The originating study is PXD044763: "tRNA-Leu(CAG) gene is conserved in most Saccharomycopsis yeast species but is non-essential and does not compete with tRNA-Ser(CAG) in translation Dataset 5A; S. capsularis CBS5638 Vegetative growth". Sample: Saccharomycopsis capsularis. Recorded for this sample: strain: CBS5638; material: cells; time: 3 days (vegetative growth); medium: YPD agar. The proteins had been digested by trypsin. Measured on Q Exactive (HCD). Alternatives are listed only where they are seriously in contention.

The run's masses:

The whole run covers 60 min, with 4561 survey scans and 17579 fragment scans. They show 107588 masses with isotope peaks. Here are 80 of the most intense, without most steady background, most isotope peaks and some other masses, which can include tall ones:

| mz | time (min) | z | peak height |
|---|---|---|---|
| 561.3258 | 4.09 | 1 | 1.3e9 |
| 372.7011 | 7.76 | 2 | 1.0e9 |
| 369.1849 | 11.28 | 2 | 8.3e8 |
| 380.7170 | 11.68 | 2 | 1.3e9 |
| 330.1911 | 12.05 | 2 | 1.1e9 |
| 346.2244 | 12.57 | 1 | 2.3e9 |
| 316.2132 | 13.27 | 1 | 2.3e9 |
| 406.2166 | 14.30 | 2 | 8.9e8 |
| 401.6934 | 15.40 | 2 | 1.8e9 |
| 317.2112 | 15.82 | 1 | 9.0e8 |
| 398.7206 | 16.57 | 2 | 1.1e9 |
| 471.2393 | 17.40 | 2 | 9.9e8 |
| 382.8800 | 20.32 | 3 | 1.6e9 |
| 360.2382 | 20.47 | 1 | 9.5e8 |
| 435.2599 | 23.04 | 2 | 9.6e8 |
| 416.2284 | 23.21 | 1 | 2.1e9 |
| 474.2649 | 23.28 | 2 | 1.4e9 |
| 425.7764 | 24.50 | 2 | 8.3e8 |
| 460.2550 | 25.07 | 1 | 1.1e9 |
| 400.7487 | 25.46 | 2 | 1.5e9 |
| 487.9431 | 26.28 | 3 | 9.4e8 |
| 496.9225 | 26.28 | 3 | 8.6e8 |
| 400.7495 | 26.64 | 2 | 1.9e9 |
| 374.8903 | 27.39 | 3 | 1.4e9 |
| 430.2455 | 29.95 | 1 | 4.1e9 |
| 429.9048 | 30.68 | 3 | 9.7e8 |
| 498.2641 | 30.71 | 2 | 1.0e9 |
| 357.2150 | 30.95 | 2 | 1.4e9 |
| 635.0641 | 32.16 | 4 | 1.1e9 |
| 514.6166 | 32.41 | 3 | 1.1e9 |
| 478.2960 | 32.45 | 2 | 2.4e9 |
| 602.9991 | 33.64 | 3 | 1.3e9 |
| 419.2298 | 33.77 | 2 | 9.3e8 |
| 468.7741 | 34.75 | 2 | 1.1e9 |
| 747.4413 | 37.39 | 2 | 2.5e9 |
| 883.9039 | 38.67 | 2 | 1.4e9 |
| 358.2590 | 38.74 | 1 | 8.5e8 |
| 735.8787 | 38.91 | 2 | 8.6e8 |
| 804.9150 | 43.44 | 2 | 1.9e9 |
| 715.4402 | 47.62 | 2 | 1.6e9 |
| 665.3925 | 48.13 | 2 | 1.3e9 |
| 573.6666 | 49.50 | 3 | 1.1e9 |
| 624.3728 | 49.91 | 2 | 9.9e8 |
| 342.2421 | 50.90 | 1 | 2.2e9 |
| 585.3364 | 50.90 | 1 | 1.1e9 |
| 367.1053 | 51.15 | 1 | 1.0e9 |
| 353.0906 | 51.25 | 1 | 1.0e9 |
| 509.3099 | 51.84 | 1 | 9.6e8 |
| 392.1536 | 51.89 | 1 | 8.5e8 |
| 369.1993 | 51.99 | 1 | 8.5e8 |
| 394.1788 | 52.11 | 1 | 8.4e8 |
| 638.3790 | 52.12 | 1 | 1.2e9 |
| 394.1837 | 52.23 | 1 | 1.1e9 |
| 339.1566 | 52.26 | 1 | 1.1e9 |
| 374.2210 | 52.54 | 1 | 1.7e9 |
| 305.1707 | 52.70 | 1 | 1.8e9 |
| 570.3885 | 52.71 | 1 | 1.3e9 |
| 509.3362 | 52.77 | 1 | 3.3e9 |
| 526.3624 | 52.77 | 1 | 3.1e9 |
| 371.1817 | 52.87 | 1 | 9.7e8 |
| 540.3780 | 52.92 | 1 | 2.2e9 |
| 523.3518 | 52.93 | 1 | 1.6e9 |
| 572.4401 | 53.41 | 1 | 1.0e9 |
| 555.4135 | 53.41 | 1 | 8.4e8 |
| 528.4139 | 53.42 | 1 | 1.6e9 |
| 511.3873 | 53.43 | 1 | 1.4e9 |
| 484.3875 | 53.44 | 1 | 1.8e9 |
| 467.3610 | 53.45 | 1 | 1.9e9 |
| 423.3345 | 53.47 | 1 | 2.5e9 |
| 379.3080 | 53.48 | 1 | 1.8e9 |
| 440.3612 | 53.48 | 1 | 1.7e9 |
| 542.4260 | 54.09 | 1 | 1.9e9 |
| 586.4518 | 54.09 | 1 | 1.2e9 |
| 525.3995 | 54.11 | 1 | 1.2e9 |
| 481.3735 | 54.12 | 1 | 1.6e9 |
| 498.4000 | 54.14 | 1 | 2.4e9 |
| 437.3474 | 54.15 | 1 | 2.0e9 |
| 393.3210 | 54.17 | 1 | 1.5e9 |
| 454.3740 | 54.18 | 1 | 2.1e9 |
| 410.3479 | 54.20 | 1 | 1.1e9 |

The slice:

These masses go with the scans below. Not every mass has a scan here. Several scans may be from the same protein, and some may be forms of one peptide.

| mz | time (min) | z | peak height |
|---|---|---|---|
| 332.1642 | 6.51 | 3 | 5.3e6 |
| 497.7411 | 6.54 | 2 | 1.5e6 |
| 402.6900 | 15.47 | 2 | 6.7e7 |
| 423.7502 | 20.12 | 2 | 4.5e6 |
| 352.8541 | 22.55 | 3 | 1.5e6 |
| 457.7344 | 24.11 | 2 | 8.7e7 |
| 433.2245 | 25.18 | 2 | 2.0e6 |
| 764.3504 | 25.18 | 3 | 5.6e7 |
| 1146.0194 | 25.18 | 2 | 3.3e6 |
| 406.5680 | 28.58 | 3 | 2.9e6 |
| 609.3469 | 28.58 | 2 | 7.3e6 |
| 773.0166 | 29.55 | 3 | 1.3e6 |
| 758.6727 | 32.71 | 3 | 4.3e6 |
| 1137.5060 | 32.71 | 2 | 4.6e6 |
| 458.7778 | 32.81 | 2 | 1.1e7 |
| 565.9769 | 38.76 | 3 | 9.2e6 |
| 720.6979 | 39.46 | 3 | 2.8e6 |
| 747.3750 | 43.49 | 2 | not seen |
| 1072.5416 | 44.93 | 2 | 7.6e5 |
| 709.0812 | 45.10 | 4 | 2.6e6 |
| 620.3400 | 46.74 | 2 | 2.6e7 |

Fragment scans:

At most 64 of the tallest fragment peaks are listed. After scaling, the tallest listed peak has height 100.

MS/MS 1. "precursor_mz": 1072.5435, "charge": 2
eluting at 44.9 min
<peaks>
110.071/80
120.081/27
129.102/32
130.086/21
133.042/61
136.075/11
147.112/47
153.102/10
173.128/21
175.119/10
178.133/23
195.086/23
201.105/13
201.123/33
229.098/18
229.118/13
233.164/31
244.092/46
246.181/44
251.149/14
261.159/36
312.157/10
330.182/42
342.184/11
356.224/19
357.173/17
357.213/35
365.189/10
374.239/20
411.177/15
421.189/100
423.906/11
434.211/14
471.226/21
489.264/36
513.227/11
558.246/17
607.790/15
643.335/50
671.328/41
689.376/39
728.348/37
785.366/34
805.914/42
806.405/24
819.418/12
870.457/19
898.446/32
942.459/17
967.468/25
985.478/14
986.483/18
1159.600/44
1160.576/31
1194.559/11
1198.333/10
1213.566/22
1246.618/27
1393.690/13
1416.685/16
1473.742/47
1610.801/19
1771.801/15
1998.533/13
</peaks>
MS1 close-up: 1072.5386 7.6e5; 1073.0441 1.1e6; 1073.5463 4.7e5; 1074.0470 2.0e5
Best candidate: IFC[+57.0215]LHGGLSPMIESIDQVK
Match confidence: 99%
Source protein: Serine/threonine-protein phosphatase (DASC09_059410, A0AAV5QVZ6, Saccharomycopsis crataegensis)
Fragment annotation: 147.112 = y1 | 246.181 = y2 | 374.239 = y3 | 489.264 = y4 | 689.376 = y6 | 1159.600 = y10 | 1246.618 = y11 | 1473.742 = y14 | 1610.801 = y15 | 805.914 = y15 2+ | 942.459 = y17 2+ | 261.159 = b2 | 421.189 = b3 | 671.328 = b5 | 728.348 = b6 | 785.366 = b7 | 898.446 = b8 | 985.478 = b9 | 1213.566 = b11 | 129.102 = y1-H2O | 130.086 = y1-NH3 | 356.224 = y3-H2O | 357.213 = y3-NH3 | 967.468 = b9-H2O | 819.418 = b15-H2O 2+ | 233.164 = a2 | 643.335 = a5 | 870.457 = a8 | 173.128 = LS-CO internal | 195.086 = HG internal | 201.105 = PM-CO internal | 201.123 = LS internal | 229.098 = PM internal | 229.118 = ID internal | 244.092 = DQ internal | 251.149 = LH internal | 342.184 = PMI internal | 357.173 = IDQ internal | 365.189 = LHGG internal | 411.177 = C[+57.0215]LH internal | 471.226 = PMIE internal | 558.246 = FC[+57.0215]LH internal | 110.071 = imm. H | 120.081 = imm. F | 133.042 = imm. C(cam) | 986.483 = b9 M+1

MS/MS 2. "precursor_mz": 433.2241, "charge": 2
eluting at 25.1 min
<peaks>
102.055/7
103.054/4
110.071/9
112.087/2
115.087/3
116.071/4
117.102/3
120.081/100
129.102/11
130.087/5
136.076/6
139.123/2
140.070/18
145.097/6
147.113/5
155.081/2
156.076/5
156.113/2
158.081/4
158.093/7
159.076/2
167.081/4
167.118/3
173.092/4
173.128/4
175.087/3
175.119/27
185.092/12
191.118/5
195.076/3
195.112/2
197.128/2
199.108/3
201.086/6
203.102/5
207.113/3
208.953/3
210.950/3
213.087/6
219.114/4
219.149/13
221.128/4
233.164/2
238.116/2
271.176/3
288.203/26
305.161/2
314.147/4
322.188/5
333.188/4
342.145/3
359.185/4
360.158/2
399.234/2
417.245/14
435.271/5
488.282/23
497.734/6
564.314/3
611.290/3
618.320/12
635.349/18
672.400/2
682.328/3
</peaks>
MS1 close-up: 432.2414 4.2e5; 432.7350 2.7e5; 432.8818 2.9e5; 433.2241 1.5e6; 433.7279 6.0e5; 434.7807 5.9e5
Best candidate: ETAELFR
Match confidence: 99%
Source protein: U3 small nucleolar RNA-associated protein 22 (DASC09_037930, A0AAV5QNL5, Saccharomycopsis crataegensis)
Fragment annotation: 175.119 = y1 | 322.188 = y2 | 435.271 = y3 | 564.314 = y4 | 635.349 = y5 | 158.093 = y1-NH3 | 305.161 = y2-NH3 | 618.320 = y5-NH3 | 213.087 = b2-H2O | 102.055 = a1 | 203.102 = a2 | 145.097 = TA-CO internal | 155.081 = TA-H2O internal | 173.092 = TA internal | 201.086 = AE internal | 112.087 = imm. R-NH3 | 120.081 = imm. F

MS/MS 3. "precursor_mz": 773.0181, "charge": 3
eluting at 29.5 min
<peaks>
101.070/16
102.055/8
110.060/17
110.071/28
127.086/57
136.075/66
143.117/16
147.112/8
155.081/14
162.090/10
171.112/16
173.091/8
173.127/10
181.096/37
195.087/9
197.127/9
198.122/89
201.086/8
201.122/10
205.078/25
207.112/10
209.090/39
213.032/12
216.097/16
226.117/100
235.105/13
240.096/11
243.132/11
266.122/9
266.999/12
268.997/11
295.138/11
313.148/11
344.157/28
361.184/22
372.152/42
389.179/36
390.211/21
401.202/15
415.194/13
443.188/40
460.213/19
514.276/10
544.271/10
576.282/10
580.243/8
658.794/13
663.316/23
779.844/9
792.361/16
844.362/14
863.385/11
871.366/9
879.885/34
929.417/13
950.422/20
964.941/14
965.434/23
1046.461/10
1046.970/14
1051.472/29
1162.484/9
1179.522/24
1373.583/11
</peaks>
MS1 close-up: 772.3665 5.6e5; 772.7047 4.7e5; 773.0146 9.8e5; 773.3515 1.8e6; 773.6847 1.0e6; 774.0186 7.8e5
Best candidate: [+26.0157]-QAYAVAENAGHQTSAESWGTGR
Match confidence: 90%
Source protein: L2 (DASC09_023710, A0AAV5QK44, Saccharomycopsis crataegensis)
Fragment annotation: 390.211 = y4 | 576.282 = y5 | 663.316 = y6 | 792.361 = y7 | 863.385 = y8 | 950.422 = y9 | 1051.472 = y10 | 1179.522 = y11 | 658.794 = y12 2+ | 1373.583 = y13 | 779.844 = y15 2+ | 844.362 = y16 2+ | 879.885 = y17 2+ | 929.417 = y18 2+ | 964.941 = y19 2+ | 1046.461 = y20 2+ | 155.081 = b1 | 226.117 = b2 | 389.179 = b3 | 460.213 = b4 | 1162.484 = y11-NH3 | 871.366 = y17-NH3 2+ | 209.090 = b2-NH3 | 372.152 = b3-NH3 | 443.188 = b4-NH3 | 127.086 = a1 | 198.122 = a2 | 361.184 = a3 | 143.117 = AV-CO internal | 171.112 = AV internal | 173.091 = AE-CO internal | 195.087 = GH internal | 201.086 = AE internal | 207.112 = AY-CO internal | 216.097 = GTG internal | 235.105 = AY internal | 266.122 = HQ internal | 101.070 = imm. Q | 102.055 = imm. E | 110.071 = imm. H | 136.075 = imm. Y | 965.434 = y19 2+ M+1 | 1046.970 = y20 2+ M+1

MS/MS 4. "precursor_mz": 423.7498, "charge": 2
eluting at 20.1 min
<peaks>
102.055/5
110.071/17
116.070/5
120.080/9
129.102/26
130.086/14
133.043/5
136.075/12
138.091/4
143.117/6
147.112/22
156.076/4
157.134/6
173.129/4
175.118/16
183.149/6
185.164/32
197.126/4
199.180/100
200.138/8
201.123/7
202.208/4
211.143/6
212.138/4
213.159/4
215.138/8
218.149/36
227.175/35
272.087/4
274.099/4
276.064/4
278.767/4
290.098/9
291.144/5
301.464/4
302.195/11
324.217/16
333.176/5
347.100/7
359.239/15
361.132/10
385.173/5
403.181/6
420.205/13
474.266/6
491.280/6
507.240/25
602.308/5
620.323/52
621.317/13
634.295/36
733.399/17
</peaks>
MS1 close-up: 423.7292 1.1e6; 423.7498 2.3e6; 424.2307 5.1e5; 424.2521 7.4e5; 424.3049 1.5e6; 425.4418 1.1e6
Best candidate: ILLSSDAK
Match confidence: 99%
Source protein: Target of rapamycin complex subunit LST8 (DASC09_057250, A0AAV5QV40, Saccharomycopsis crataegensis)
Fragment annotation: 147.112 = y1 | 218.149 = y2 | 333.176 = y3 | 420.205 = y4 | 507.240 = y5 | 620.323 = y6 | 733.399 = y7 | 227.175 = b2 | 129.102 = y1-H2O | 130.086 = y1-NH3 | 200.138 = y2-H2O | 201.123 = y2-NH3 | 403.181 = y4-NH3 | 602.308 = y6-H2O | 199.180 = a2 | 272.087 = SSD-H2O internal | 290.098 = SSD internal | 361.132 = SSDA internal

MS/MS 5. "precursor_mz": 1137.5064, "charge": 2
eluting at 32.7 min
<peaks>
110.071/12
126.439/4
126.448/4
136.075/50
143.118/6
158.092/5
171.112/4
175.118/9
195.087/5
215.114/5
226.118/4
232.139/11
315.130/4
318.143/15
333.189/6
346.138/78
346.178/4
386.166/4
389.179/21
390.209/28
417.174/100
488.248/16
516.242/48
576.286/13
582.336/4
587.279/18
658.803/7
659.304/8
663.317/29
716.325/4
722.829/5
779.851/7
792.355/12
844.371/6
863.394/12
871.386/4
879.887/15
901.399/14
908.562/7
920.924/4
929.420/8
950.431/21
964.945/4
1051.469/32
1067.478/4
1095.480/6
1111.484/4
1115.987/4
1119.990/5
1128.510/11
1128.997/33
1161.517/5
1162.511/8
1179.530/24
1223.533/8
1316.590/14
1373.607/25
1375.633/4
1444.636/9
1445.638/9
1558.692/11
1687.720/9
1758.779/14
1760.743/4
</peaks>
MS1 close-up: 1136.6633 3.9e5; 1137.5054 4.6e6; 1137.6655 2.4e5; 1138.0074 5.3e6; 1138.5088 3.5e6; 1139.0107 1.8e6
Compared with scan 3, the neutral mass is about 43.03 Da lighter. Recurring here: that scan's y11, y12 2+, y13, y15 2+, y16 2+, y17 2+, y18 2+ and y19 2+. Moved by the same mass: that scan's b3 to 346.138, b4 to 417.174.
Best candidate: [-17.0265]-QAYAVAENAGHQTSAESWGTGR
Match confidence: 99%
Source protein: L2 (DASC09_023710, A0AAV5QK44, Saccharomycopsis crataegensis)
Fragment annotation: 175.118 = y1 | 232.139 = y2 | 333.189 = y3 | 390.209 = y4 | 576.286 = y5 | 663.317 = y6 | 792.355 = y7 | 863.394 = y8 | 950.431 = y9 | 1051.469 = y10 | 1179.530 = y11 | 1316.590 = y12 | 658.803 = y12 2+ | 1373.607 = y13 | 1444.636 = y14 | 722.829 = y14 2+ | 1558.692 = y15 | 779.851 = y15 2+ | 1687.720 = y16 | 844.371 = y16 2+ | 1758.779 = y17 | 879.887 = y17 2+ | 929.420 = y18 2+ | 964.945 = y19 2+ | 346.138 = b3 | 417.174 = b4 | 516.242 = b5 | 587.279 = b6 | 716.325 = b7 | 901.399 = b9 | 1095.480 = b11 | 1223.533 = b12 | 158.092 = y1-NH3 | 215.114 = y2-NH3 | 1161.517 = y11-H2O | 1162.511 = y11-NH3 | 871.386 = y17-NH3 2+ | 318.143 = a3 | 389.179 = a4 | 488.248 = a5 | 1067.478 = a11 | 1128.510 = p-H2O 2+ | 1128.997 = p-NH3 2+ | 143.118 = AV-CO internal | 171.112 = AV internal | 195.087 = GH internal | 315.130 = AEN internal | 386.166 = AENA internal | 110.071 = imm. H | 136.075 = imm. Y | 659.304 = y12 2+ M+1 | 1445.638 = y14 M+1

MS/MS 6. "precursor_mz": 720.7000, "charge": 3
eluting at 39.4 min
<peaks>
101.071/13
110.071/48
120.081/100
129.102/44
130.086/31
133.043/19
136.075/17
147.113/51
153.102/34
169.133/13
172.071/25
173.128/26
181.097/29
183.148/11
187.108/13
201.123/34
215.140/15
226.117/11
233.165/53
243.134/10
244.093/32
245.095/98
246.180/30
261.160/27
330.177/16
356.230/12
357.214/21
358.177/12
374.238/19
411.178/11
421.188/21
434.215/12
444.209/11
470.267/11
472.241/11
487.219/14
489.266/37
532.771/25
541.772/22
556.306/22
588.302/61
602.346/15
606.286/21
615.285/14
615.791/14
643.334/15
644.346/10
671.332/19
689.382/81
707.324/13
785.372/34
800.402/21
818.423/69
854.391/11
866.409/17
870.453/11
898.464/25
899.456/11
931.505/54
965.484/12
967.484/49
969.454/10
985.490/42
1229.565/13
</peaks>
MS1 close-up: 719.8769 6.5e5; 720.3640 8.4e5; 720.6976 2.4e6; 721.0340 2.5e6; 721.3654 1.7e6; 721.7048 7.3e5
Relative to scan 1, the neutral mass is about 16.01 Da heavier. The peaks in common include scan 1's b7, b8, b9, y1, y2, y3, y4 and y6. Shifted by that mass: that scan's b11 to 1229.565.
Best candidate: IFC[+57.0215]LHGGLSPM[+15.9949]IESIDQVK
Match confidence: 99%
Source protein: Serine/threonine-protein phosphatase (DASC09_059410, A0AAV5QVZ6, Saccharomycopsis crataegensis)
Fragment annotation: 147.113 = y1 | 246.180 = y2 | 374.238 = y3 | 489.266 = y4 | 602.346 = y5 | 689.382 = y6 | 818.423 = y7 | 931.505 = y8 | 588.302 = y10 2+ | 870.453 = y16 2+ | 261.160 = b2 | 421.188 = b3 | 671.332 = b5 | 785.372 = b7 | 898.464 = b8 | 985.490 = b9 | 541.772 = b10 2+ | 1229.565 = b11 | 615.285 = b11 2+ | 129.102 = y1-H2O | 130.086 = y1-NH3 | 356.230 = y3-H2O | 357.214 = y3-NH3 | 472.241 = y4-NH3 | 800.402 = y7-H2O | 967.484 = b9-H2O | 532.771 = b10-H2O 2+ | 606.286 = b11-H2O 2+ | 233.165 = a2 | 643.334 = a5 | 173.128 = LS-CO internal | 201.123 = LS internal | 215.140 = IE-CO internal | 243.134 = IE internal | 244.093 = DQ internal | 245.095 = PM[+15.9949] internal | 358.177 = PM[+15.9949]I internal | 411.178 = C[+57.0215]LH internal | 444.209 = SIDQ internal | 487.219 = PM[+15.9949]IE internal | 101.071 = imm. Q | 110.071 = imm. H | 120.081 = imm. F | 133.043 = imm. C(cam) | 615.791 = b11 2+ M+1

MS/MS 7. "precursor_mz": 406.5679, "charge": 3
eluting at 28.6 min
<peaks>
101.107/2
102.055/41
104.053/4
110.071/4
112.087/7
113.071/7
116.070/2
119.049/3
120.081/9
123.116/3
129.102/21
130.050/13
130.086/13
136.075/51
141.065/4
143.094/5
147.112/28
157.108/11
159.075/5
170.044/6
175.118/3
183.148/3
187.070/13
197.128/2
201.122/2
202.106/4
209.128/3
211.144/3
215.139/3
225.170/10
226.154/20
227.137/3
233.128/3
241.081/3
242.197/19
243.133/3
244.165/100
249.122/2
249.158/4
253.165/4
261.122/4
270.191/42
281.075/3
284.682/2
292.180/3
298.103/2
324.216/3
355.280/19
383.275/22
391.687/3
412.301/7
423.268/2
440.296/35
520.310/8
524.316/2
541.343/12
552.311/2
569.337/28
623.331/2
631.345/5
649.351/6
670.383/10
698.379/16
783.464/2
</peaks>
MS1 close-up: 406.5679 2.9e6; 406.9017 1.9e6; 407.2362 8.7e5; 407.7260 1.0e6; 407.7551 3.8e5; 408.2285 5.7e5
Best candidate: RLLGEELYPK
Match confidence: 99%
Source protein: Polyadenylate-binding protein (DASC09_002680, A0AAV5QDP0, Saccharomycopsis crataegensis)
Fragment annotation: 147.112 = y1 | 244.165 = y2 | 520.310 = y4 | 649.351 = y5 | 270.191 = b2 | 383.275 = b3 | 440.296 = b4 | 569.337 = b5 | 698.379 = b6 | 129.102 = y1-H2O | 130.086 = y1-NH3 | 226.154 = y2-H2O | 227.137 = y2-NH3 | 631.345 = y5-H2O | 253.165 = b2-NH3 | 423.268 = b4-NH3 | 552.311 = b5-NH3 | 242.197 = a2 | 355.280 = a3 | 412.301 = a4 | 541.343 = a5 | 670.383 = a6 | 159.075 = GE-CO internal | 187.070 = GE internal | 215.139 = EL-CO internal | 233.128 = YP-CO internal | 243.133 = EL internal | 261.122 = YP internal | 101.107 = imm. K | 102.055 = imm. E | 112.087 = imm. R-NH3 | 136.075 = imm. Y

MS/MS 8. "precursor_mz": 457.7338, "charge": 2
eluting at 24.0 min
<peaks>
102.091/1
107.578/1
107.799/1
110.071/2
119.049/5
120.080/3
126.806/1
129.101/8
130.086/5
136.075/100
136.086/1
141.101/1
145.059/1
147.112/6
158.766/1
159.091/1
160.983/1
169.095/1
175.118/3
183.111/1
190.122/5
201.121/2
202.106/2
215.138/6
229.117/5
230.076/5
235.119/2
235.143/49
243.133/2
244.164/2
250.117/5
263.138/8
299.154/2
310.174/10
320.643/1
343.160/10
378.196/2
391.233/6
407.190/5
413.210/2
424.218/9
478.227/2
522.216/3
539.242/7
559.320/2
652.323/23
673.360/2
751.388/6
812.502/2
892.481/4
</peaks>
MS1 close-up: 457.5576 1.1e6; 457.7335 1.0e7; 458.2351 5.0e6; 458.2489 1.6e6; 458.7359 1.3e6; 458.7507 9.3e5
Best candidate: YVLDNYK
Match confidence: 99%
Source protein: alcohol dehydrogenase (DASC09_031580, A0AAV5QNU6, Saccharomycopsis crataegensis)
Fragment annotation: 147.112 = y1 | 310.174 = y2 | 424.218 = y3 | 539.242 = y4 | 652.323 = y5 | 751.388 = y6 | 263.138 = b2 | 129.101 = y1-H2O | 130.086 = y1-NH3 | 407.190 = y3-NH3 | 522.216 = y4-NH3 | 235.143 = a2 | 201.121 = LD-CO internal | 229.117 = LD internal | 230.076 = DN internal | 343.160 = LDN internal | 136.075 = imm. Y

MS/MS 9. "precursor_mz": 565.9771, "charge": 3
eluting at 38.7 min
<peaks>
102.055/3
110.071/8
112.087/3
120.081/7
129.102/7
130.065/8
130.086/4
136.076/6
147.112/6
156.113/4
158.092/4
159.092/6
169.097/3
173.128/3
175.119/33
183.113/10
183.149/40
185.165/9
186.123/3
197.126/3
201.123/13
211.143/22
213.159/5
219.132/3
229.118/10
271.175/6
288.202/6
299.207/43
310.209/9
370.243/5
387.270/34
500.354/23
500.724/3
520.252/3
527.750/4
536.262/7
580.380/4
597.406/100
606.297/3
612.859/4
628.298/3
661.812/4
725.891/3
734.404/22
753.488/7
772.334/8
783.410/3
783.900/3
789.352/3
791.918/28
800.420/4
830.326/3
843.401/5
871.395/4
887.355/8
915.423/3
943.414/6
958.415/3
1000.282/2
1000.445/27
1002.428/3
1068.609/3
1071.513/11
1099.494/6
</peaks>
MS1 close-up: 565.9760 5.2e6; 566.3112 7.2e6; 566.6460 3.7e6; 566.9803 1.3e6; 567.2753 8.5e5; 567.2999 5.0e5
Best candidate: unknown

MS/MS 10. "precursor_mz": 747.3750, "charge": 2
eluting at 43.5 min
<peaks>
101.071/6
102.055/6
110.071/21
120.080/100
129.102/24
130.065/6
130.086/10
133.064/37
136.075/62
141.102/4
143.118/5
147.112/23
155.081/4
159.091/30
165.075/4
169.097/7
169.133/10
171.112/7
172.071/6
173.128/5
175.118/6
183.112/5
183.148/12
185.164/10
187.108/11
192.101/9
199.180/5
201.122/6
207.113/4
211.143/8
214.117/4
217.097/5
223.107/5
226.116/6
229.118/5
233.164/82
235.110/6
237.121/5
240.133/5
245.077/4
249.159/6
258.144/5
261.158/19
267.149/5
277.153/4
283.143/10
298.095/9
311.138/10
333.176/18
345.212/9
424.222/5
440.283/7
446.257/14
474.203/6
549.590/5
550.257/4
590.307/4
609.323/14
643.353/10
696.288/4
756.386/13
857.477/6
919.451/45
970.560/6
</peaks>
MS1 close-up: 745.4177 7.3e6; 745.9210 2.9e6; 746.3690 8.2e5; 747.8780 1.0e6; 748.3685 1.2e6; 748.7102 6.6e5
Best candidate: not identified

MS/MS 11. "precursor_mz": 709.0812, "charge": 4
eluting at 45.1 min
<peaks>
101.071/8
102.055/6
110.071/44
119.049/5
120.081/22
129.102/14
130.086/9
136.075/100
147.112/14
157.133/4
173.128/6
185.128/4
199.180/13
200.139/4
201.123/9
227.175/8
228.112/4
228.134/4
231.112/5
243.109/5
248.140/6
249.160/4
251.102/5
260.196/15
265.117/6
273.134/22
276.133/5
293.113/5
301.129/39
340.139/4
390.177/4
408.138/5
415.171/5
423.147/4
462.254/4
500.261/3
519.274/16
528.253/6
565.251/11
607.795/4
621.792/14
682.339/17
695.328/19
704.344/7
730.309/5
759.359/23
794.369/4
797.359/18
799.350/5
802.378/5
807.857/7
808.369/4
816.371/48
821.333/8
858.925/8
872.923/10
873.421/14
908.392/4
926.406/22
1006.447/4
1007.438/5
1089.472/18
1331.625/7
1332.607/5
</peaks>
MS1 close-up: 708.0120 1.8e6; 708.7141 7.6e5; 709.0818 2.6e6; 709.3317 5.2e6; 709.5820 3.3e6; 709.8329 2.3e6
Best candidate: HYGGLSDQDRIFQNLYEN[+0.9840]YGSDLK
Match confidence: 90%
Source protein: NADH dehydrogenase [ubiquinone] flavoprotein 1, mitochondrial (DASC09_044290, A0AAV5QQS4, Saccharomycopsis crataegensis)
Fragment annotation: 147.112 = y1 | 260.196 = y2 | 462.254 = y4 | 519.274 = y5 | 682.339 = y6 | 797.359 = y7 | 926.406 = y8 | 1089.472 = y9 | 301.129 = b2 | 415.171 = b4 | 528.253 = b5 | 730.309 = b7 | 565.251 = b10 2+ | 621.792 = b11 2+ | 695.328 = b12 2+ | 759.359 = b13 2+ | 816.371 = b14 2+ | 872.923 = b15 2+ | 129.102 = y1-H2O | 130.086 = y1-NH3 | 390.177 = y7-H2O 2+ | 908.392 = y8-H2O | 340.139 = b3-H2O | 807.857 = b14-NH3 2+ | 273.134 = a2 | 500.261 = a5 | 173.128 = LS-CO internal | 200.139 = NL-CO internal | 201.123 = LS internal | 228.134 = NL internal | 243.109 = QN internal | 248.140 = FQ-CO internal | 265.117 = YE-CO internal | 276.133 = FQ internal | 293.113 = YE internal | 408.138 = YEN[+0.9840] internal | 423.147 = N[+0.9840]YGS internal | 101.071 = imm. Q | 102.055 = imm. E | 110.071 = imm. H | 120.081 = imm. F | 136.075 = imm. Y | 873.421 = b15 2+ M+1

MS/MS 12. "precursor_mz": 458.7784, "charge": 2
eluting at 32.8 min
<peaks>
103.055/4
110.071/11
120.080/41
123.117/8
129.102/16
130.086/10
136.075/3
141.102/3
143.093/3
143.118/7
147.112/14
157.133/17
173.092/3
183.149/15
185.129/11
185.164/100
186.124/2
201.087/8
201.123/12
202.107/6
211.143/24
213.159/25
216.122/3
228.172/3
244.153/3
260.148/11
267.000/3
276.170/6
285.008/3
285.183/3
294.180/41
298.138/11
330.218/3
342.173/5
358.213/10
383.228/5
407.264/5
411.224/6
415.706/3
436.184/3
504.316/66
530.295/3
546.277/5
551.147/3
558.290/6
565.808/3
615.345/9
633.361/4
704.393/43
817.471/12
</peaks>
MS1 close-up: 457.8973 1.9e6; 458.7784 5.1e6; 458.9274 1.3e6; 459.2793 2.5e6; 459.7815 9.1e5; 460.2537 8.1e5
Best candidate: VLAEPLFK
Match confidence: 99%
Source protein: Pse1 protein (DASC09_008250, A0AAV5QGH8, Saccharomycopsis crataegensis)
Fragment annotation: 147.112 = y1 | 294.180 = y2 | 407.264 = y3 | 504.316 = y4 | 633.361 = y5 | 704.393 = y6 | 817.471 = y7 | 213.159 = b2 | 129.102 = y1-H2O | 130.086 = y1-NH3 | 276.170 = y2-H2O | 615.345 = y5-H2O | 185.164 = a2 | 157.133 = LA-CO internal | 173.092 = AE-CO internal | 183.149 = PL-CO internal | 185.129 = LA internal | 201.087 = AE internal | 211.143 = PL internal | 298.138 = AEP internal | 358.213 = PLF internal | 411.224 = LAEP internal | 120.080 = imm. F

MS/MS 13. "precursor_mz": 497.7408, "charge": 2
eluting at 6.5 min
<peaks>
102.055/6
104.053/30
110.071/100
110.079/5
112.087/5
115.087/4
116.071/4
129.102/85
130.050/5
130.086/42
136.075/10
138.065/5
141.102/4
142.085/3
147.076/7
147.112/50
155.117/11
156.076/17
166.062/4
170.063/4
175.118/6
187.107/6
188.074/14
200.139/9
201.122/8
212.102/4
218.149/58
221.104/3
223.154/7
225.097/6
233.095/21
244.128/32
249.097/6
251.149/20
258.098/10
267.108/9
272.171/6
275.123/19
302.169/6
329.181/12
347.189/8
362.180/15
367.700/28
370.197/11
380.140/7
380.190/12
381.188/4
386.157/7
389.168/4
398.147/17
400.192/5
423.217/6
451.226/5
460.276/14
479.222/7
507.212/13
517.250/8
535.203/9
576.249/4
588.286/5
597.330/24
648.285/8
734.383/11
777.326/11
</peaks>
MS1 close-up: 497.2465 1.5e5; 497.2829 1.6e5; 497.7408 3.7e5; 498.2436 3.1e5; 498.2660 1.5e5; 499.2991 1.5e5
Best candidate: MEHHLEAK
Match confidence: 99%
Source protein: Malate synthase (DASC09_033180, A0AAV5QMI8, Saccharomycopsis crataegensis)
Fragment annotation: 147.112 = y1 | 218.149 = y2 | 347.189 = y3 | 460.276 = y4 | 597.330 = y5 | 734.383 = y6 | 367.700 = y6 2+ | 398.147 = b3 | 535.203 = b4 | 648.285 = b5 | 777.326 = b6 | 389.168 = b6 2+ | 129.102 = y1-H2O | 130.086 = y1-NH3 | 200.139 = y2-H2O | 201.122 = y2-NH3 | 329.181 = y3-H2O | 423.217 = y7-H2O 2+ | 380.140 = b3-H2O | 233.095 = a2 | 507.212 = a4 | 223.154 = HL-CO internal | 249.097 = EH-H2O internal | 251.149 = HL internal | 267.108 = EH internal | 275.123 = HH internal | 362.180 = HLE-H2O internal | 380.190 = HLE internal | 451.226 = HLEA internal | 517.250 = EHHL internal | 102.055 = imm. E | 104.053 = imm. M | 110.071 = imm. H

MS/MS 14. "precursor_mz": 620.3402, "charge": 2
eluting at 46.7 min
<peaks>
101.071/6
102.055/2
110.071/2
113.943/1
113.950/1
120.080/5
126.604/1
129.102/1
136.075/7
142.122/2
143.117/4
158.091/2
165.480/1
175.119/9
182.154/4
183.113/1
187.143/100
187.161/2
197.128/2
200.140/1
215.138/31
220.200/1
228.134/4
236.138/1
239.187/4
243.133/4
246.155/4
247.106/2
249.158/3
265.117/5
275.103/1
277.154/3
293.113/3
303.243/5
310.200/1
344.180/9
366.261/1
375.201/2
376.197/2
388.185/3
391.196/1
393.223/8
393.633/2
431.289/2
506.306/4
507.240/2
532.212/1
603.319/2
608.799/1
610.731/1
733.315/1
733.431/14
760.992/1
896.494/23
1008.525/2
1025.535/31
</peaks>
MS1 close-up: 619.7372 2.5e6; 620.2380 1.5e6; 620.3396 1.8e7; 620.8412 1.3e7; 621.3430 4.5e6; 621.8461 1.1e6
Best candidate: TLEYLNIFAR
Match confidence: 99%
Source protein: DNA-directed RNA polymerase II subunit (DASC09_044710, A0AAV5QRH6, Saccharomycopsis crataegensis)
Fragment annotation: 175.119 = y1 | 246.155 = y2 | 393.223 = y3 | 506.306 = y4 | 733.431 = y6 | 896.494 = y7 | 1025.535 = y8 | 215.138 = b2 | 344.180 = b3 | 507.240 = b4 | 158.091 = y1-NH3 | 376.197 = y3-NH3 | 603.319 = y5-NH3 | 197.128 = b2-H2O | 187.143 = a2 | 200.140 = LN-CO internal | 228.134 = LN internal | 243.133 = LE internal | 249.158 = YL-CO internal | 265.117 = EY-CO internal | 275.103 = EY-H2O internal | 277.154 = YL internal | 293.113 = EY internal | 375.201 = NIF internal | 391.196 = YLN internal | 102.055 = imm. E | 120.080 = imm. F | 136.075 = imm. Y

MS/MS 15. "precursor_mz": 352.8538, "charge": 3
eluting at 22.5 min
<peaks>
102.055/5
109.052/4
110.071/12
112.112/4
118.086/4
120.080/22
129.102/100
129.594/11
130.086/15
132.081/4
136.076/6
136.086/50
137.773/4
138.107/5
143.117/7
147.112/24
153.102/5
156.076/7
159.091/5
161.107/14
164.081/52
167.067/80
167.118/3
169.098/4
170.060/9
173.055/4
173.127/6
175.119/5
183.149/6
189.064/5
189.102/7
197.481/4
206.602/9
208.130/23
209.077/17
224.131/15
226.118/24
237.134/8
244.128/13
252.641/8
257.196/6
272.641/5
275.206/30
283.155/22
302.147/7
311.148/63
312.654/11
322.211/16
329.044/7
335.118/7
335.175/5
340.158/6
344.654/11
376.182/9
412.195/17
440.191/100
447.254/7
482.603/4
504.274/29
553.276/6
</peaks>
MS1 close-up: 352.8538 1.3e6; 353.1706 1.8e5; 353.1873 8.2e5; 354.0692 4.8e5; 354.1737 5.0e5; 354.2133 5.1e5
Best candidate: [+26.0157]-HFELGGDKK
Match confidence: 85%
Source protein: Ribosomal 60S subunit protein L42B (DASC09_056540, A0AAV5QVU4, Saccharomycopsis crataegensis)
Fragment annotation: 147.112 = y1 | 275.206 = y2 | 138.107 = y2 2+ | 447.254 = y4 | 224.131 = y4 2+ | 504.274 = y5 | 252.641 = y5 2+ | 164.081 = b1 | 311.148 = b2 | 156.076 = b2 2+ | 440.191 = b3 | 553.276 = b4 | 129.102 = y1-H2O | 130.086 = y1-NH3 | 257.196 = y2-H2O | 129.594 = y2-NH3 2+ | 244.128 = y5-NH3 2+ | 136.086 = a1 | 283.155 = a2 | 412.195 = a3 | 173.055 = GD internal | 102.055 = imm. E | 110.071 = imm. H | 120.080 = imm. F

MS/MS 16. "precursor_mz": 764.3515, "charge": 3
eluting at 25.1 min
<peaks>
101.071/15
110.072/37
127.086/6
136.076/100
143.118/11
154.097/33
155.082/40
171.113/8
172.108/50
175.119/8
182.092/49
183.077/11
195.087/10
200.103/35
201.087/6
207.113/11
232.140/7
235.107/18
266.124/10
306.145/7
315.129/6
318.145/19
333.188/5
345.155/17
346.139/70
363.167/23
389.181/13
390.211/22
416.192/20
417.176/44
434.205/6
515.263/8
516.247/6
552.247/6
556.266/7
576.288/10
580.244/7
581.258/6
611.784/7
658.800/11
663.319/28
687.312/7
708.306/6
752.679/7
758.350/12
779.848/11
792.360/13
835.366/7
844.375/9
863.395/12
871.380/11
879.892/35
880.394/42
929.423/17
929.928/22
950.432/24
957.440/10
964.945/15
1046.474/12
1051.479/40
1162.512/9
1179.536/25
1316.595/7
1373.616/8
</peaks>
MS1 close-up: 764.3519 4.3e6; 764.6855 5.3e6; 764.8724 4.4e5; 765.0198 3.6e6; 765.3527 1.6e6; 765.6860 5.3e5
Compared with scan 5, this peptide measures about 17.03 Da heavier. The peaks in common include scan 5's y12, y12 2+, y13, y15 2+, y16 2+, y17 2+, y18 2+ and y19 2+. Shifted by that mass: scan 5's b3 to 363.167, b4 to 434.205.
Best candidate: QAYAVAENAGHQTSAESWGTGR
Match confidence: 99%
Source protein: L2 (DASC09_023710, A0AAV5QK44, Saccharomycopsis crataegensis)
Fragment annotation: 175.119 = y1 | 232.140 = y2 | 333.188 = y3 | 390.211 = y4 | 576.288 = y5 | 663.319 = y6 | 792.360 = y7 | 863.395 = y8 | 950.432 = y9 | 1051.479 = y10 | 1179.536 = y11 | 1316.595 = y12 | 658.800 = y12 2+ | 1373.616 = y13 | 687.312 = y13 2+ | 779.848 = y15 2+ | 844.375 = y16 2+ | 879.892 = y17 2+ | 929.423 = y18 2+ | 964.945 = y19 2+ | 1046.474 = y20 2+ | 200.103 = b2 | 363.167 = b3 | 434.205 = b4 | 1162.512 = y11-NH3 | 835.366 = y16-H2O 2+ | 871.380 = y17-NH3 2+ | 182.092 = b2-H2O | 183.077 = b2-NH3 | 345.155 = b3-H2O | 346.139 = b3-NH3 | 416.192 = b4-H2O | 417.176 = b4-NH3 | 515.263 = b5-H2O | 516.247 = b5-NH3 | 957.440 = b10-H2O | 611.784 = b12-H2O 2+ | 101.071 = a1 | 172.108 = a2 | 758.350 = p-H2O 3+ | 143.118 = AV-CO internal | 171.113 = AV internal | 195.087 = GH internal | 201.087 = AE internal | 207.113 = AY-CO internal | 235.107 = AY internal | 266.124 = HQ internal | 306.145 = AYA internal | 315.129 = AEN internal | 110.072 = imm. H | 136.076 = imm. Y | 880.394 = y17 2+ M+1 | 929.928 = y18 2+ M+1

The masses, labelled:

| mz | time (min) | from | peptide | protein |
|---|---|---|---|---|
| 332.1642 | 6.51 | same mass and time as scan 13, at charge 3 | MEHHLEAK | Malate synthase (A0AAV5QMI8) |
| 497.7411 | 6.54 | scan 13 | MEHHLEAK | Malate synthase (A0AAV5QMI8) |
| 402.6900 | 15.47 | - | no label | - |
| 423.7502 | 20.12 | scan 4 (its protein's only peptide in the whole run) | ILLSSDAK | Target of rapamycin complex subunit LST8 (A0AAV5QV40) (rests on one peptide) |
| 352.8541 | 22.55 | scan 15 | [+26.0157]-HFELGGDKK | Ribosomal 60S subunit protein L42B (A0AAV5QVU4) |
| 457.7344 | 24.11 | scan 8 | YVLDNYK | alcohol dehydrogenase (A0AAV5QNU6) |
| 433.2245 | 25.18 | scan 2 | ETAELFR | U3 small nucleolar RNA-associated protein 22 (A0AAV5QNL5) |
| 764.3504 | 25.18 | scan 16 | QAYAVAENAGHQTSAESWGTGR | L2 (A0AAV5QK44) |
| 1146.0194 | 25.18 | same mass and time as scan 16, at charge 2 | QAYAVAENAGHQTSAESWGTGR | L2 (A0AAV5QK44) |
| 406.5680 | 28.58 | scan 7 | RLLGEELYPK | Polyadenylate-binding protein (A0AAV5QDP0) |
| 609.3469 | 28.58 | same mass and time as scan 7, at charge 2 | RLLGEELYPK | Polyadenylate-binding protein (A0AAV5QDP0) |
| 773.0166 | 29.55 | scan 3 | [+26.0157]-QAYAVAENAGHQTSAESWGTGR | L2 (A0AAV5QK44) |
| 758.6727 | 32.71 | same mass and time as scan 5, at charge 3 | [-17.0265]-QAYAVAENAGHQTSAESWGTGR | L2 (A0AAV5QK44) |
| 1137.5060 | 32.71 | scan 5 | [-17.0265]-QAYAVAENAGHQTSAESWGTGR | L2 (A0AAV5QK44) |
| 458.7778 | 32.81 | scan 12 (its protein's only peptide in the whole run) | VLAEPLFK | Pse1 protein (A0AAV5QGH8) (rests on one peptide) |
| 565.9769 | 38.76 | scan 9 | no label | - |
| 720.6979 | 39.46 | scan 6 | IFC[+57.0215]LHGGLSPM[+15.9949]IESIDQVK | Serine/threonine-protein phosphatase (A0AAV5QVZ6) |
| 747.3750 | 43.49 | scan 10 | no label | - |
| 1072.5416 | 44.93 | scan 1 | IFC[+57.0215]LHGGLSPMIESIDQVK | Serine/threonine-protein phosphatase (A0AAV5QVZ6) |
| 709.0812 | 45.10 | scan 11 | HYGGLSDQDRIFQNLYEN[+0.9840]YGSDLK | NADH dehydrogenase [ubiquinone] flavoprotein 1, mitochondrial (A0AAV5QQS4) |
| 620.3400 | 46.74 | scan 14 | TLEYLNIFAR | DNA-directed RNA polymerase II subunit (A0AAV5QRH6) |